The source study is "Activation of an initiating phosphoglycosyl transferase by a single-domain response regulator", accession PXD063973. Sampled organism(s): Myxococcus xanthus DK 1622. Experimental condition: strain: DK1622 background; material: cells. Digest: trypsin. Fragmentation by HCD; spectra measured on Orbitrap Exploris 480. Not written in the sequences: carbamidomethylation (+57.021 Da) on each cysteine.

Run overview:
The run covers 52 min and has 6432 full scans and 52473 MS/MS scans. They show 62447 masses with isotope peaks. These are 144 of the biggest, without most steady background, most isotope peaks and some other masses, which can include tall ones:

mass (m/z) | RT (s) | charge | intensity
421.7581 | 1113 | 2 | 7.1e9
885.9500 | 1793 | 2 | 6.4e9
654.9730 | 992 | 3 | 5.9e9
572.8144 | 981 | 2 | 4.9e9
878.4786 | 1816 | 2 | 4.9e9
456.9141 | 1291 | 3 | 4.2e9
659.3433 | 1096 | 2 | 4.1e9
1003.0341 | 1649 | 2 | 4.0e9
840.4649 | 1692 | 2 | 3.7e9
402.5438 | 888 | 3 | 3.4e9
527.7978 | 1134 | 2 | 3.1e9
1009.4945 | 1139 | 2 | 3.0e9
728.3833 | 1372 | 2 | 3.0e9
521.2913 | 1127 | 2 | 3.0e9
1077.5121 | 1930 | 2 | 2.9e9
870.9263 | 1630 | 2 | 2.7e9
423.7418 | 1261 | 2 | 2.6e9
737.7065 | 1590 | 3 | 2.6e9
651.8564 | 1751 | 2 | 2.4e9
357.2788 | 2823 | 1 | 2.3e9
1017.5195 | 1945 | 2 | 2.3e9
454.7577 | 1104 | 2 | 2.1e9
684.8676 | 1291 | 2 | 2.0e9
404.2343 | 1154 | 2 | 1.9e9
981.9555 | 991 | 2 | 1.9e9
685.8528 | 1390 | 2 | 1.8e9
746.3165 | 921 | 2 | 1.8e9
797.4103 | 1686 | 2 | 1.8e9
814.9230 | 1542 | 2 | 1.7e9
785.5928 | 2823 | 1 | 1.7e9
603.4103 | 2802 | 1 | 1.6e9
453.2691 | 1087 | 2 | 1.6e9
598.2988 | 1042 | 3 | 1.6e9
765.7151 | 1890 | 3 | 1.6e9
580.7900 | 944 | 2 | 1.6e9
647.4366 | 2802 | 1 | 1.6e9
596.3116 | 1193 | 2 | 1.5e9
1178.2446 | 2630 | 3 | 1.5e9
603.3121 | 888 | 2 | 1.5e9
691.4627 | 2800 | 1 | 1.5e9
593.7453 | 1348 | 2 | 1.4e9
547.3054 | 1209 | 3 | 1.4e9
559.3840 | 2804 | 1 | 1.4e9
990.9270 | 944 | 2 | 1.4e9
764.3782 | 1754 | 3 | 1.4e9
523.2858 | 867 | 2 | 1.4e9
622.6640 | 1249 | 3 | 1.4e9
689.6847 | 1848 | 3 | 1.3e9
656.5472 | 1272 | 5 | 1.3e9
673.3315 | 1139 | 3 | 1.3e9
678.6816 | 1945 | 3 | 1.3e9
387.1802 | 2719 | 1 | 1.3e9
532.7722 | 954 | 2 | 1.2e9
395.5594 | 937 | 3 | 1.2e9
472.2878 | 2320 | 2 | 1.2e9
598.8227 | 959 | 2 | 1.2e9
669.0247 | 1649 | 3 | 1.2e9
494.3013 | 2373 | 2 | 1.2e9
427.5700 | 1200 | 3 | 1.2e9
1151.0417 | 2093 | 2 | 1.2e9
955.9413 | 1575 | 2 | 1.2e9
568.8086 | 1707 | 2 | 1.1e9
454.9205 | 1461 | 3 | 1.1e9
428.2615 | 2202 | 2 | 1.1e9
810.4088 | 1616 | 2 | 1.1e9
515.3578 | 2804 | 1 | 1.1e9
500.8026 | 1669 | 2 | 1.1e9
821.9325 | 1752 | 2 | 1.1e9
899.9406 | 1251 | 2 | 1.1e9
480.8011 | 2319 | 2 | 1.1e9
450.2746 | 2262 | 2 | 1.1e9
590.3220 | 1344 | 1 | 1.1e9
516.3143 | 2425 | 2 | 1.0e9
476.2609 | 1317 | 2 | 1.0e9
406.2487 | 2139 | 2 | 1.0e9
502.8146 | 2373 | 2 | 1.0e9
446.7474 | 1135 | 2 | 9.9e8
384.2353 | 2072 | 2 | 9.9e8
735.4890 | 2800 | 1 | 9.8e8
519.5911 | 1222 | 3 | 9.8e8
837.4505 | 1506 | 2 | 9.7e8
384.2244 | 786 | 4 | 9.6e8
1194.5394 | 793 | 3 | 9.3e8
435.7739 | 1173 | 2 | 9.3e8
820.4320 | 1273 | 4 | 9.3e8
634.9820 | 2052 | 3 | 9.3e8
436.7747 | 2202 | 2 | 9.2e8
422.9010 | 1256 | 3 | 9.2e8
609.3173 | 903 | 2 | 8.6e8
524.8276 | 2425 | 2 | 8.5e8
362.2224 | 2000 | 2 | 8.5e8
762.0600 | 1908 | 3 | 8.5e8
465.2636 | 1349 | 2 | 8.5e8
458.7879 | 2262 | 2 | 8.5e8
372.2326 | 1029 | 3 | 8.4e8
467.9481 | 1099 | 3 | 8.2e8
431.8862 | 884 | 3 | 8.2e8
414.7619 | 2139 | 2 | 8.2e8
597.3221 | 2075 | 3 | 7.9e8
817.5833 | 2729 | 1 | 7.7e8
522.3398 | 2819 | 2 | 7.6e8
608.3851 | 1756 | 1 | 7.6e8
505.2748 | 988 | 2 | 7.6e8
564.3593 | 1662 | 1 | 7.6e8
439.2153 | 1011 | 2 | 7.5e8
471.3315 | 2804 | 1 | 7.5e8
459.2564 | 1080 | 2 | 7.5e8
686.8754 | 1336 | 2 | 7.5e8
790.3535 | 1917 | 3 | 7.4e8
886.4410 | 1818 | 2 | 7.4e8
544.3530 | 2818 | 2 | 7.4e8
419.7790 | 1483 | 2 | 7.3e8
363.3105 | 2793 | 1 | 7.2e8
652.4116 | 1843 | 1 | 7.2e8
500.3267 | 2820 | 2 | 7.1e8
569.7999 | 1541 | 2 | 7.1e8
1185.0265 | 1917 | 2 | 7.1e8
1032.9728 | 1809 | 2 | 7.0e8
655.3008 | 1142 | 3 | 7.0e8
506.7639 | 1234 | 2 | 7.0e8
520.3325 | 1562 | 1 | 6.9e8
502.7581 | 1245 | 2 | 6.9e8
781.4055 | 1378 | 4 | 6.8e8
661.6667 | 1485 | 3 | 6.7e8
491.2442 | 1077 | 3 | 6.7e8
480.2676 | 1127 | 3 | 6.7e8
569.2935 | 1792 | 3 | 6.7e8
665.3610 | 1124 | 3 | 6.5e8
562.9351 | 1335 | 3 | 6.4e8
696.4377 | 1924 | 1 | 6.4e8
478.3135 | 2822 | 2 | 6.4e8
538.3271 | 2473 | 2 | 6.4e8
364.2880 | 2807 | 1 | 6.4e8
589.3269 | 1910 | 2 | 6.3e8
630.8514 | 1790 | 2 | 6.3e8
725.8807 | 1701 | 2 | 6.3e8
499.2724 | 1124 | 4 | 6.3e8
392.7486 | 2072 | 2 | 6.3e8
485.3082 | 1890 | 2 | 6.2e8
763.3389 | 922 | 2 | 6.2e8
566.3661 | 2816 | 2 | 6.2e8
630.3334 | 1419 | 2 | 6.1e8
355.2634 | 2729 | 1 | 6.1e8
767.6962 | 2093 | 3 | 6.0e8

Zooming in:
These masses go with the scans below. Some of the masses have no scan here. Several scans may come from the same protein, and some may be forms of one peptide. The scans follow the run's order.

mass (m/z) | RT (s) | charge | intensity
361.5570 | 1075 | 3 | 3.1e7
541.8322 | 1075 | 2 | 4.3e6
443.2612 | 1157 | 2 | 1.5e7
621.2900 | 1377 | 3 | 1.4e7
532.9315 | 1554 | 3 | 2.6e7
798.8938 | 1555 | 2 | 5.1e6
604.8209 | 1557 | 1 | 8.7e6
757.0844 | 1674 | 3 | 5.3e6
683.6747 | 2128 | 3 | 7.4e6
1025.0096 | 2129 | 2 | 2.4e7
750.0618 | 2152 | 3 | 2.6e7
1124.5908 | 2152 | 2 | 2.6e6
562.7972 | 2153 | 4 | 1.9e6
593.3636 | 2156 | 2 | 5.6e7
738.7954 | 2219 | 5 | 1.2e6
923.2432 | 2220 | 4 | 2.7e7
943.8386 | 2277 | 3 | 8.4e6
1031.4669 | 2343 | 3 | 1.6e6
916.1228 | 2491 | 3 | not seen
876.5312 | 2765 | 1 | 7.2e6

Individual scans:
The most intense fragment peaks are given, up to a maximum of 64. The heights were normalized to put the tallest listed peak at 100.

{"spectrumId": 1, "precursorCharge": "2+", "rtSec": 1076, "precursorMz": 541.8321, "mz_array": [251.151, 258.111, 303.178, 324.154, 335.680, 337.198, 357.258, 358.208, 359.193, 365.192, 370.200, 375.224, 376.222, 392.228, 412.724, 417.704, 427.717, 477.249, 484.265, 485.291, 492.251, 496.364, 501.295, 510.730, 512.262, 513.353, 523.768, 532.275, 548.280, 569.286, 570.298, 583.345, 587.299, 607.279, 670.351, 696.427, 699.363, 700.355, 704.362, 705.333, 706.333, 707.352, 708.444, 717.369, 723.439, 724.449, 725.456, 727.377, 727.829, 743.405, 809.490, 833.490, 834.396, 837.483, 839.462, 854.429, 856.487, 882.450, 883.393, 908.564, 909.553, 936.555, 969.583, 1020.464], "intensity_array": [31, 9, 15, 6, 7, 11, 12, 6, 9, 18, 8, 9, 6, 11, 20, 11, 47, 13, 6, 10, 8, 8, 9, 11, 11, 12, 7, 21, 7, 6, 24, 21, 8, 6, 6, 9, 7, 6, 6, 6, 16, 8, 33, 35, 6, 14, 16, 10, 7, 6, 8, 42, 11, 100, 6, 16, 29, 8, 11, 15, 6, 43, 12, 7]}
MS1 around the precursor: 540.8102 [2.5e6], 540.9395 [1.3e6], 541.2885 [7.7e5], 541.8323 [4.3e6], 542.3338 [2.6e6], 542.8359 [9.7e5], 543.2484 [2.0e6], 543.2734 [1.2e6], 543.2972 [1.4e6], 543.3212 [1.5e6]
Best hit: ILLRPDEVK
Probability: 99%
Source protein: Peptidase, M16 (Pitrilysin) family (MXAN_1141, Q1DD72)
Ion assignments: b7 (837.483), b8 (936.555), b6 (708.444), y7 (856.487), y8 (969.583), y8(2+) (485.291), y3 (375.224), y5 (587.299), a7 (809.490), b4 (496.364), y7-17 (839.462), y6 (743.405), y5-18 (569.286)

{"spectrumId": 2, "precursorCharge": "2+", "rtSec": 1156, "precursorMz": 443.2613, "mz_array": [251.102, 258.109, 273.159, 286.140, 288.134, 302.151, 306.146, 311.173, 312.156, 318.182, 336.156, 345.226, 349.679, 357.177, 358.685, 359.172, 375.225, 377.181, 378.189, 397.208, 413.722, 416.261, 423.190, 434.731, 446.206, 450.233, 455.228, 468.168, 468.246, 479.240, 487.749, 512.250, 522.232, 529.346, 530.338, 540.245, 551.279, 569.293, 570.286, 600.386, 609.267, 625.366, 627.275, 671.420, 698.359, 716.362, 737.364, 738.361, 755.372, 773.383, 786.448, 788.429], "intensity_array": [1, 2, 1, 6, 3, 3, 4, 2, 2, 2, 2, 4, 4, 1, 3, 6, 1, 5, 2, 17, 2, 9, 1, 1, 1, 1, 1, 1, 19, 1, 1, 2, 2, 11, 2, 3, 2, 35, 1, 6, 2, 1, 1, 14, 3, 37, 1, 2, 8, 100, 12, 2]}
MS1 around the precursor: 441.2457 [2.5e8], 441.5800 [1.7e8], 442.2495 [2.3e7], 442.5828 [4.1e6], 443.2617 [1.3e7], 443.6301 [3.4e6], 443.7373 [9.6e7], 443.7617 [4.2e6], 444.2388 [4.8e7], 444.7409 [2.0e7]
Best hit: VDAALAGIR
Probability: 99%
Source protein: Peptidase, M16 (Pitrilysin) family (MXAN_1141, Q1DD72)
Ion assignments: y7 (671.420), y8 (786.448), y5 (529.346), y4 (416.261), y6 (600.386), b3 (286.140), y3 (345.226), b4 (357.177)
Likely also present: LGFTAYSK, 2+, precursor 443.74. Ions: b3 (318.182), y3 (397.208), y4 (468.246), y5 (569.293), y6 (716.362), y7 (773.383)

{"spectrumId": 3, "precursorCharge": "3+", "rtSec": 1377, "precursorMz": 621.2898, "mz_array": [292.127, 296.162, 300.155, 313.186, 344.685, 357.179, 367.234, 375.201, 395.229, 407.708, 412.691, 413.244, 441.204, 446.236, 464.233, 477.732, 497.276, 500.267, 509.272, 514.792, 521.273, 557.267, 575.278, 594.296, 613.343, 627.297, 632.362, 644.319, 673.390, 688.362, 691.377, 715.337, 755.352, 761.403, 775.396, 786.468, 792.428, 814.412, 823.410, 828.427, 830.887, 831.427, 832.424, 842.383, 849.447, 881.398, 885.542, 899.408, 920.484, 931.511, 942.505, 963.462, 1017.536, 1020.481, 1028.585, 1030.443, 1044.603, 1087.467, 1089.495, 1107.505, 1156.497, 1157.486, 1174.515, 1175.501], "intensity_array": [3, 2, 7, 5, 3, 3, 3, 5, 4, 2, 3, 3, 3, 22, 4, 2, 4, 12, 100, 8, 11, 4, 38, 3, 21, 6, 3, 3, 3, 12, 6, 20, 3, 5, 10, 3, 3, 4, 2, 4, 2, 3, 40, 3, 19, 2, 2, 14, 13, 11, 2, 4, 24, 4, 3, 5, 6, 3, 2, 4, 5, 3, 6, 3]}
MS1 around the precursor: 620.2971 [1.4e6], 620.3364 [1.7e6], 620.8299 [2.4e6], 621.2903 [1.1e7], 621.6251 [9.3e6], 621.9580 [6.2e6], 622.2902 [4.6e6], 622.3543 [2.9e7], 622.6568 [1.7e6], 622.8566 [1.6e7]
Best hit: KMGFYQSGMGSLEAEAR
Probability: 99%
Source protein: Peptidase, M16 (Pitrilysin) family (MXAN_1141, Q1DD72)
Ion assignments: y8 (832.424), y5 (575.278), y4 (446.236), b8 (899.408), y6 (688.362), y7 (775.396), b11 (1174.515), b5 (627.297), b11-18 (1156.497), y3 (375.201), b9 (1030.443), y11 (1107.505), b4 (464.233), y9 (963.462), y8-18 (814.412), y5-18 (557.267), y10 (1020.481), b11-17 (1157.486), b6 (755.352), b10 (1087.467), b8-18(2+) (441.204), b7-18(2+) (412.691), y6(2+) (344.685), b7 (842.383), b8-18 (881.398), y8-18(2+) (407.708), y11-18 (1089.495)
Likely also present: VEQVLGVAVAEK, 2+, precursor 621.36. Ions: b3 (357.179), y7 (673.390), y8 (786.468), y9 (885.542)

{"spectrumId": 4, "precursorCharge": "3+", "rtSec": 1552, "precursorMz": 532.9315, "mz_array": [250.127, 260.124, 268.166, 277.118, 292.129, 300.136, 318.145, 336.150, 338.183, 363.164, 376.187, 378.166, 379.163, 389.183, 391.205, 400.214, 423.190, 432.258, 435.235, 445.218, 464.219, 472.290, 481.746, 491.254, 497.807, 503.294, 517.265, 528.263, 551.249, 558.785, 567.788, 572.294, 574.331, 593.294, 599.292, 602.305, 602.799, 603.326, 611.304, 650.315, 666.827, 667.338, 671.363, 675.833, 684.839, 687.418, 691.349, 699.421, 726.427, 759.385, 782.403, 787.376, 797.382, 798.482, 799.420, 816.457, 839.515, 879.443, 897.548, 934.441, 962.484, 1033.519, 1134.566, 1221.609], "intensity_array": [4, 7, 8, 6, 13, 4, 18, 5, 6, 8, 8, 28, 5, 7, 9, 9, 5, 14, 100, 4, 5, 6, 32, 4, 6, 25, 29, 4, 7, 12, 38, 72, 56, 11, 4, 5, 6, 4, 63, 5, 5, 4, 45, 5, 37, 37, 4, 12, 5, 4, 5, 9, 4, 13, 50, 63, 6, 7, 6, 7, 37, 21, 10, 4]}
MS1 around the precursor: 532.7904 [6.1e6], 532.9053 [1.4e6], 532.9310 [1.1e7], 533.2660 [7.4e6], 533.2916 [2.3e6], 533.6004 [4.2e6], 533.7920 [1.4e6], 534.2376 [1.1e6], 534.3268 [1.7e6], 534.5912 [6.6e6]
Best hit: DLFSTAYQVHPYR
Probability: 99%
Source protein: Peptidase, M16 (Pitrilysin) family (MXAN_1141, Q1DD72)
Ion assignments: y3 (435.235), y4 (572.294), y10(2+) (611.304), y6 (799.420), y5 (671.363), y9(2+) (567.788), y11(2+) (684.839), y7 (962.484), y7(2+) (481.746), y8(2+) (517.265), y8 (1033.519), internal-YQ (292.129), y9-18(2+) (558.785), y9 (1134.566), y6(2+) (400.214), internal-AYQ (363.164), b3 (376.187), internal-STA (260.124), y2 (338.183), y11-18(2+) (675.833), internal-STAY (423.190), y10-18(2+) (602.305), y10 (1221.609)
Likely also present: TFEIAASLGR, 2+, precursor 532.79. Ions: b3 (378.166), y4 (432.258), y5 (503.294), y6 (574.331), y7 (687.418), y8 (816.457)

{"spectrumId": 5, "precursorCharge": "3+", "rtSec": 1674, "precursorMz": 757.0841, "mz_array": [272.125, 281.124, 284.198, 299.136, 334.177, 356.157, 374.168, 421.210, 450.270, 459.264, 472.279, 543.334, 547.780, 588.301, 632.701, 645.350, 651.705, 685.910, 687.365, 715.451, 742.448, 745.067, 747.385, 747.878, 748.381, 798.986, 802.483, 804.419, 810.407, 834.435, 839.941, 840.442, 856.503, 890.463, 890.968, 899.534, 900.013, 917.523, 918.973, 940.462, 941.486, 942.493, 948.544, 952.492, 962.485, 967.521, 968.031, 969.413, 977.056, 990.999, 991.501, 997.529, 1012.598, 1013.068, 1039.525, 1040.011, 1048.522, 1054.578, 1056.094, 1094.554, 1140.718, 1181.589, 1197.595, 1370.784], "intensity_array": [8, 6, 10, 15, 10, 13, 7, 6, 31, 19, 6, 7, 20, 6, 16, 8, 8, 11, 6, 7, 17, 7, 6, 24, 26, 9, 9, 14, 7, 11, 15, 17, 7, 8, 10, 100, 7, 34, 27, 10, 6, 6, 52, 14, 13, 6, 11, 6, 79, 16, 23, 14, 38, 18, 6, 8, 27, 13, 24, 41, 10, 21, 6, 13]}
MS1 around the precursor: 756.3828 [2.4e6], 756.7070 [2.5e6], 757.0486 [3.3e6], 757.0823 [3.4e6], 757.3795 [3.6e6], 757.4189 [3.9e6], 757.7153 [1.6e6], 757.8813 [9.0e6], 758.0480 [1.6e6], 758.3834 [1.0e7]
Best hit: GTSAGPSDIITEKLPSGATIVVR
Probability: 99%
Source protein: Peptidase, M16 (Pitrilysin) family (MXAN_1141, Q1DD72)
Ion assignments: y9 (899.534), y19(2+) (977.056), y18(2+) (948.544), y9(2+) (450.270), y21(2+) (1056.094), y14(2+) (742.448), b4-18 (299.136), b5-18 (356.157), y13 (1370.784), y13(2+) (685.910), y11 (1140.718), y8 (802.483), y15(2+) (798.986), y7 (715.451), y16(2+) (856.503), y17(2+) (900.013), b5 (374.168), internal-ITEK (472.279)
Likely also present: LGYSTVAVFSEADR, 2+, precursor 757.88. Ions: b3 (334.177), b4 (421.210), y10 (1094.554), y11 (1181.589)

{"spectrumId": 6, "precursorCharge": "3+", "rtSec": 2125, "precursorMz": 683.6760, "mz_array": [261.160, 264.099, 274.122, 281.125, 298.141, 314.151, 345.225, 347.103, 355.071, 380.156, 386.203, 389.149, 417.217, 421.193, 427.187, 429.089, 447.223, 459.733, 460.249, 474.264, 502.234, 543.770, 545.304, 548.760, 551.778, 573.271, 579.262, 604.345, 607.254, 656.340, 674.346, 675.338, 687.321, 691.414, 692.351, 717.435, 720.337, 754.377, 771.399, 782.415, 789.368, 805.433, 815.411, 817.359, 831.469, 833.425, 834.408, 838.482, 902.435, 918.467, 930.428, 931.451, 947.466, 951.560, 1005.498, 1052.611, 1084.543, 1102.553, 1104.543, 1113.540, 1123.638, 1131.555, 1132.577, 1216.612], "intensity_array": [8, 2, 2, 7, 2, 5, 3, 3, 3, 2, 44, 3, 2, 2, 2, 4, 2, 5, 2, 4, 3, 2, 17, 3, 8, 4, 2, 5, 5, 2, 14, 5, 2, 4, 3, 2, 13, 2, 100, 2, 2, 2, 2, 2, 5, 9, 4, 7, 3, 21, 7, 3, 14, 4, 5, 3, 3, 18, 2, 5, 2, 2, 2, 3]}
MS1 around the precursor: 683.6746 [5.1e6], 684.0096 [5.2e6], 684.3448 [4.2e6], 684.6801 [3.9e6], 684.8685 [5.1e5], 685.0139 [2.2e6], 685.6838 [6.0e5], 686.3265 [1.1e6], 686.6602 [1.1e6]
Best hit: LFADCLLNPSFPEAEVAR
Probability: 99%
Source protein: Peptidase, M16 (Pitrilysin) family (MXAN_1141, Q1DD72)
Ion assignments: y7 (771.399), y7(2+) (386.203), y8 (918.467), y10 (1102.553), y5 (545.304), b8 (947.466), y6 (674.346), b6 (720.337), b7 (833.425), y10(2+) (551.778), b2 (261.160), y8(2+) (459.733), y9 (1005.498), b5 (607.254), b10-18 (1113.540), y4 (474.264), y10-18 (1084.543), y3 (345.225), internal-DCL (389.149), internal-DCLL (502.234), internal-ADC (347.103), a7 (805.433), b4 (447.223), internal-PEA (298.141), a5 (579.262), internal-CL (274.122), y7-17 (754.377), y6-18 (656.340), b7-18 (815.411), b10 (1131.555)

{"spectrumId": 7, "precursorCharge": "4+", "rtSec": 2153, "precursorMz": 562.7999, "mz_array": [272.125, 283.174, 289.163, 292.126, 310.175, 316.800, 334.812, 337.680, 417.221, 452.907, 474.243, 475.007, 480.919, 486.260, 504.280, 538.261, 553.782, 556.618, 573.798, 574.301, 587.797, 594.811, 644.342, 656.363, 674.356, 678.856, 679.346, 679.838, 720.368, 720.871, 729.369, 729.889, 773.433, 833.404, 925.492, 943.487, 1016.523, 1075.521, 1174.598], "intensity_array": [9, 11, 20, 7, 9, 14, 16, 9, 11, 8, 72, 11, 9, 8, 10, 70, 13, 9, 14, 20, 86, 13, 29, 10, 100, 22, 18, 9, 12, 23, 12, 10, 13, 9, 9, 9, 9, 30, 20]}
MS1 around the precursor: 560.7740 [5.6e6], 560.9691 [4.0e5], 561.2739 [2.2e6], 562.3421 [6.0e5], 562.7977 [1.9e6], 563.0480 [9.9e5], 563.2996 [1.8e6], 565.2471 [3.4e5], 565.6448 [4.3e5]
Best hit: VGDPQQHALEVLSTVLSGQGGR
Probability: 90%
Source protein: Peptidase, M16 (Pitrilysin) family (MXAN_1141, Q1DD72)
Ion assignments: y7 (674.356), b11(2+) (587.797), y5 (474.243), b10(2+) (538.261), b10 (1075.521), b12(2+) (644.342), b13-18(2+) (678.856), y3 (289.163), b11 (1174.598), b13-17(2+) (679.346), y8 (773.433), b14-18(2+) (729.369), y4 (417.221), b8 (833.404), b3 (272.125), y7(2+) (337.680), y10-18 (943.487)

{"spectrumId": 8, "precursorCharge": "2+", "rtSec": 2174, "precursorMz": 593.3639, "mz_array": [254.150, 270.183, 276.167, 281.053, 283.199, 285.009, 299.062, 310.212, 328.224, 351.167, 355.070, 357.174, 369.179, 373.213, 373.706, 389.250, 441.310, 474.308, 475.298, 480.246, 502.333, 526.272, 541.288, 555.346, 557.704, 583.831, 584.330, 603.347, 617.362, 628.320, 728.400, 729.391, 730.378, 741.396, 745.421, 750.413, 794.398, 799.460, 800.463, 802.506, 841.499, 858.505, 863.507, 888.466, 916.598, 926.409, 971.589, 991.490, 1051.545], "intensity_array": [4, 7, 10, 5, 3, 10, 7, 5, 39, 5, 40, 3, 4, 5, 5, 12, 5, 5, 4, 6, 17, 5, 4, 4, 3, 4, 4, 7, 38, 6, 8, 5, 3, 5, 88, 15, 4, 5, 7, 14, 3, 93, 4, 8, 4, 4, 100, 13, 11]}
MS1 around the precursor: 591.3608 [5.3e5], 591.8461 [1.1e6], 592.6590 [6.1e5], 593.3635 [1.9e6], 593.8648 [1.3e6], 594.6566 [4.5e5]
Best hit: TLLLQDILTR
Probability: 99%
Source protein: Peptidase, M16 (Pitrilysin) family (MXAN_1141, Q1DD72)
Ion assignments: y8 (971.589), y7 (858.505), y6 (745.421), b3 (328.224), y5 (617.362), y4 (502.333), y3 (389.250), y2 (276.167), y6-17 (728.400), y6(2+) (373.213), b4 (441.310), b3-18 (310.212), internal-LQD (357.174)
Likely also present: EGLSVLQYFISTHGAR, 3+, precursor 593.31. Ions: y5 (541.288), y6 (628.320), y7 (741.396), y8 (888.466)

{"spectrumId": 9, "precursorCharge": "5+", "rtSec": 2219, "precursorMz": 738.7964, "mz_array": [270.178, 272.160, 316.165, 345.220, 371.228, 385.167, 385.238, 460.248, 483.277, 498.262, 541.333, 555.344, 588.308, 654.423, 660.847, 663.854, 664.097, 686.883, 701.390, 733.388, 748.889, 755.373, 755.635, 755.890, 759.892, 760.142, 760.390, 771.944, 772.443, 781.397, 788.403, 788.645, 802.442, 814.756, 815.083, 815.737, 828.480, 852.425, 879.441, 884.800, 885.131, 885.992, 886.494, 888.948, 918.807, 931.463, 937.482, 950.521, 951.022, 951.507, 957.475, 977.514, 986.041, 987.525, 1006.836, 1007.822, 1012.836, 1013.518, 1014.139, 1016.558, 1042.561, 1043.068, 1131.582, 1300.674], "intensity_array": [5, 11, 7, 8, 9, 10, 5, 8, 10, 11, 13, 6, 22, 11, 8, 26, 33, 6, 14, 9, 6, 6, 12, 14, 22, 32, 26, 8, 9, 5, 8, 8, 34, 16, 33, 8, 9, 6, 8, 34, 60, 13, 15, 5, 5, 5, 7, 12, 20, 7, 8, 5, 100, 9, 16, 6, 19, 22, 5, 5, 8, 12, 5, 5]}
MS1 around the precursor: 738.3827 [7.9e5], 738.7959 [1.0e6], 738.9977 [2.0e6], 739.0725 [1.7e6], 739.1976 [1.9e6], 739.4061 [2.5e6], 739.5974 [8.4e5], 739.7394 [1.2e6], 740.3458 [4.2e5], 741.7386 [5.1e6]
Best hit: AVVTGLLPEGTPLTEAQVHEVLDAVDRAPAAAPPER
Probability: 90%
Source protein: Peptidase, M16 (Pitrilysin) family (MXAN_1141, Q1DD72)
Ion assignments: y25(3+) iso1 (885.131), y25(3+) (884.800), y23(3+) iso1 (815.083), b20-17(2+) (1013.518), y29(3+) (1012.836), y23(3+) (814.756), b6 (541.333), y4 (498.262), b7 (654.423), b4 (371.228), y13(2+) (660.847), y27(3+) (937.482), b3 (270.178), y17(2+) (888.948)
Likely also present: MIAEDLGIKLDTITLQDLGR, 3+, precursor 739.07. Ions: b3 (316.165), y3 (345.220), y4 (460.248), y5 (588.308), y6 (701.390), y7 (802.442), b12 (1300.674)

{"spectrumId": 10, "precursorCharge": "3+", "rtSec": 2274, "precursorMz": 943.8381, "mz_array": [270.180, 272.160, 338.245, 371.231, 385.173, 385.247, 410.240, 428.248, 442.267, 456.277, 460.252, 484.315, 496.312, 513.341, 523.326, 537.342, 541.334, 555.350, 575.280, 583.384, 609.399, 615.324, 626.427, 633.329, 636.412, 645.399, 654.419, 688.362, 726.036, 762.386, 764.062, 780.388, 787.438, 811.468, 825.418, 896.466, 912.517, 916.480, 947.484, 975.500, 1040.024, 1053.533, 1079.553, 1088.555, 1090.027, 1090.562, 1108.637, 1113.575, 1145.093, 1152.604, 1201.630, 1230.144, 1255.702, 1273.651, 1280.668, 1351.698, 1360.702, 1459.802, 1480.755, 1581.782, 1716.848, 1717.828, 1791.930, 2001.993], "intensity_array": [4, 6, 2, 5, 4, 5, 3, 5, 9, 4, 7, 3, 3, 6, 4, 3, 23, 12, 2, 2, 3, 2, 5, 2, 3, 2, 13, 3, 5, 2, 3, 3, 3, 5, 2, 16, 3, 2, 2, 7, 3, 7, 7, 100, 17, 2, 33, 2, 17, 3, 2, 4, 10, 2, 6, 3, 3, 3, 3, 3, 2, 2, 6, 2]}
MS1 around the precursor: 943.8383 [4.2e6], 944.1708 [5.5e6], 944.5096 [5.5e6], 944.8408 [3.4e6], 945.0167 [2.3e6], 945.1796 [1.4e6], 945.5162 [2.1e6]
Compared with scan 9, this peptide measures about 860.45 Da lighter. Recurring here: that scan's b3, b4, b6 and b7.
Best hit: AVVTGLLPEGTPLTEAQVHEVLDAVDR
Probability: 99%
Source protein: Peptidase, M16 (Pitrilysin) family (MXAN_1141, Q1DD72)
Ion assignments: y20(2+) (1088.555), b6 (541.334), y21(2+) (1145.093), y16(2+) (896.466), b7 (654.419), y20-18(2+) (1079.553), y4 (460.252), y9 (1053.533), y18(2+) (975.500), a6 (513.341), internal-TGL (272.160), y11 (1280.668), y16 (1791.930), b5 (428.248), b4 (371.231), a7 (626.427), internal-TGLL (385.247), internal-PEGT (385.173), y23(2+) (1230.144), b6-18 (523.326), b3 (270.180), b5-18 (410.240), y12 (1351.698), y6 (688.362), b7-18 (636.412), y14 (1581.782), y19(2+) (1040.024), y10 (1152.604), y13 (1480.755), y7 (787.438), y8 (916.480), y22(2+) (1201.630), y5 (575.280)
Likely also present: VLTDGFFPVTPVTELPR, 2+, precursor 944.51. Ions: b6 (633.329), b7 (780.388), y7 (811.468), y8 (912.517), y10 (1108.637), y11 (1255.702), y13 (1459.802)

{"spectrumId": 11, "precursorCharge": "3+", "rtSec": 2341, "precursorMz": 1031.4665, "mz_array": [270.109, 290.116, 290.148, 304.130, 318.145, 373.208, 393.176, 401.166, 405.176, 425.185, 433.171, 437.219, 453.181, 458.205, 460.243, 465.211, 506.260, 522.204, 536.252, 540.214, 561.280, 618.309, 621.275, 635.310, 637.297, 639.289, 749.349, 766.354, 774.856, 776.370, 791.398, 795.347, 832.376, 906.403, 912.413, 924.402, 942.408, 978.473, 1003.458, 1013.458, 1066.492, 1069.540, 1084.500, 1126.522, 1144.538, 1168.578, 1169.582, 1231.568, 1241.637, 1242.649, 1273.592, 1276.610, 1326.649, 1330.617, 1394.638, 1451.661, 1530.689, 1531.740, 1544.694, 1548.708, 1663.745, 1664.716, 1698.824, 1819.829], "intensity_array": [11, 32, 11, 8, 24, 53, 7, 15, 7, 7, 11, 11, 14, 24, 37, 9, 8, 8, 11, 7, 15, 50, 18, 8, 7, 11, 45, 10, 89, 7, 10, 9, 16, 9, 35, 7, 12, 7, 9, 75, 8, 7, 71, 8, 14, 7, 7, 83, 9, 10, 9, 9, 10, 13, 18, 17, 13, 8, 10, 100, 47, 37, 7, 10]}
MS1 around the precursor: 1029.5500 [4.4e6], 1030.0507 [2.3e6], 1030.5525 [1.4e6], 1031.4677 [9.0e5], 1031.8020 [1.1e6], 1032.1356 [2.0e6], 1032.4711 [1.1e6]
Best hit: SMAYSVSSFAIEGVDPGYFATYMGTSPEK
Probability: 99%
Source protein: Peptidase, M16 (Pitrilysin) family (MXAN_1141, Q1DD72)
Ion assignments: y14 (1548.708), y14(2+) (774.856), y11 (1231.568), y9 (1013.458), y10 (1084.500), y3 (373.208), y6 (618.309), y15 (1663.745), y7 (749.349), y4 (460.243), y8 (912.413), b3 (290.116), internal-PGY (318.145), b6-18 (621.275), y12 (1394.638), y13 (1451.661), y15(2+) (832.376), y5 (561.280), internal-EGVD (401.166), b11 (1144.538), b4 (453.181), b13 (1330.617), y14-18 (1530.689), b9-18 (942.408), internal-DPG (270.109), internal-PGYFA (536.252), internal-DPGY (433.171), b6 (639.289), b15 (1544.694), y14-17(2+) (766.354), y17 (1819.829), b8-18 (795.347), b12 (1273.592), internal-PGYF (465.211), y10-18 (1066.492), b11-18 (1126.522), b5-18 (522.204), b5 (540.214), internal-SSFA (393.176), internal-PGYFAT (637.297), a4 (425.185)

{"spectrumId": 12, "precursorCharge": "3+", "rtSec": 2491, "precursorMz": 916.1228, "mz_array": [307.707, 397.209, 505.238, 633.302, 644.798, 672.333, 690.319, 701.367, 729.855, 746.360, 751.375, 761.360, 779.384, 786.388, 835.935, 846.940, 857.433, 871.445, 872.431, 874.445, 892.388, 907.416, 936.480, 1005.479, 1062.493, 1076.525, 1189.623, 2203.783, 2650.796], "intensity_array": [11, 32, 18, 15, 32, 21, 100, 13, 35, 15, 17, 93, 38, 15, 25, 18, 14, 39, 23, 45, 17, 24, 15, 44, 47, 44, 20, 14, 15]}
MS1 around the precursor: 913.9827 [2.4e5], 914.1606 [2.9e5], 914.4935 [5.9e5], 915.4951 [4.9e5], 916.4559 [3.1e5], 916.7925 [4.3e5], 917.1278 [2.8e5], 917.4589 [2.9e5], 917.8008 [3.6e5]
Best hit: GIPQADHEDVPALDVLAMIAGQGDASR
Probability: 90%
Source protein: Peptidase, M16 (Pitrilysin) family (MXAN_1141, Q1DD72)
Ion assignments: y7 (690.319), y8 (761.360), b10 (1062.493), y9 (874.445), y10 (1005.479), y11 (1076.525), b17(2+) (871.445), b15(2+) (779.384), b14(2+) (729.855), internal-PALD (397.209), b16(2+) (835.935), b13(2+) (672.333), y12 (1189.623), y5 (505.238), y6 (633.302), y9-17 (857.433)

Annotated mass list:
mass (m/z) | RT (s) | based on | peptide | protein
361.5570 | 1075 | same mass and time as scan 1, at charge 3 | ILLRPDEVK | Peptidase, M16 (Pitrilysin) family (Q1DD72)
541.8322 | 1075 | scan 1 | ILLRPDEVK | Peptidase, M16 (Pitrilysin) family (Q1DD72)
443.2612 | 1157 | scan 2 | VDAALAGIR | Peptidase, M16 (Pitrilysin) family (Q1DD72)
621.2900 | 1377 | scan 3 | KMGFYQSGMGSLEAEAR | Peptidase, M16 (Pitrilysin) family (Q1DD72)
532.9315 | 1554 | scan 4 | DLFSTAYQVHPYR | Peptidase, M16 (Pitrilysin) family (Q1DD72)
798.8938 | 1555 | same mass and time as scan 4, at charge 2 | DLFSTAYQVHPYR | Peptidase, M16 (Pitrilysin) family (Q1DD72)
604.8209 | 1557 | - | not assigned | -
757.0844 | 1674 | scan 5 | GTSAGPSDIITEKLPSGATIVVR | Peptidase, M16 (Pitrilysin) family (Q1DD72)
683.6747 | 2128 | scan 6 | LFADCLLNPSFPEAEVAR | Peptidase, M16 (Pitrilysin) family (Q1DD72)
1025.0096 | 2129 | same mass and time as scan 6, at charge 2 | LFADCLLNPSFPEAEVAR | Peptidase, M16 (Pitrilysin) family (Q1DD72)
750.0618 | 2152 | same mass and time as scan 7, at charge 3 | VGDPQQHALEVLSTVLSGQGGR | Peptidase, M16 (Pitrilysin) family (Q1DD72)
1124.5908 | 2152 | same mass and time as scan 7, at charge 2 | VGDPQQHALEVLSTVLSGQGGR | Peptidase, M16 (Pitrilysin) family (Q1DD72)
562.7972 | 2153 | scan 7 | VGDPQQHALEVLSTVLSGQGGR | Peptidase, M16 (Pitrilysin) family (Q1DD72)
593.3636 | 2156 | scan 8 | TLLLQDILTR | Peptidase, M16 (Pitrilysin) family (Q1DD72)
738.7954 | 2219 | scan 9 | AVVTGLLPEGTPLTEAQVHEVLDAVDRAPAAAPPER | Peptidase, M16 (Pitrilysin) family (Q1DD72)
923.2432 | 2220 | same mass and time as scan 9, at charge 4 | AVVTGLLPEGTPLTEAQVHEVLDAVDRAPAAAPPER | Peptidase, M16 (Pitrilysin) family (Q1DD72)
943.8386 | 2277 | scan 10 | AVVTGLLPEGTPLTEAQVHEVLDAVDR | Peptidase, M16 (Pitrilysin) family (Q1DD72)
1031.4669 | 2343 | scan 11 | SMAYSVSSFAIEGVDPGYFATYMGTSPEK | Peptidase, M16 (Pitrilysin) family (Q1DD72)
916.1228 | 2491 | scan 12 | GIPQADHEDVPALDVLAMIAGQGDASR | Peptidase, M16 (Pitrilysin) family (Q1DD72)
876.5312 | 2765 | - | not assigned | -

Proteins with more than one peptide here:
- Scans 1, 2, 3, 4, 5, 6, 7, 8, 9, 10, 11 and 12: 12 peptides of Peptidase, M16 (Pitrilysin) family (MXAN_1141, Q1DD72). These scans cover residues 208-220, 297-305, 314-340, 427-443, 469-504, 521-543, 628-645, 648-657, 777-798 and 808-845 of its 934 residues.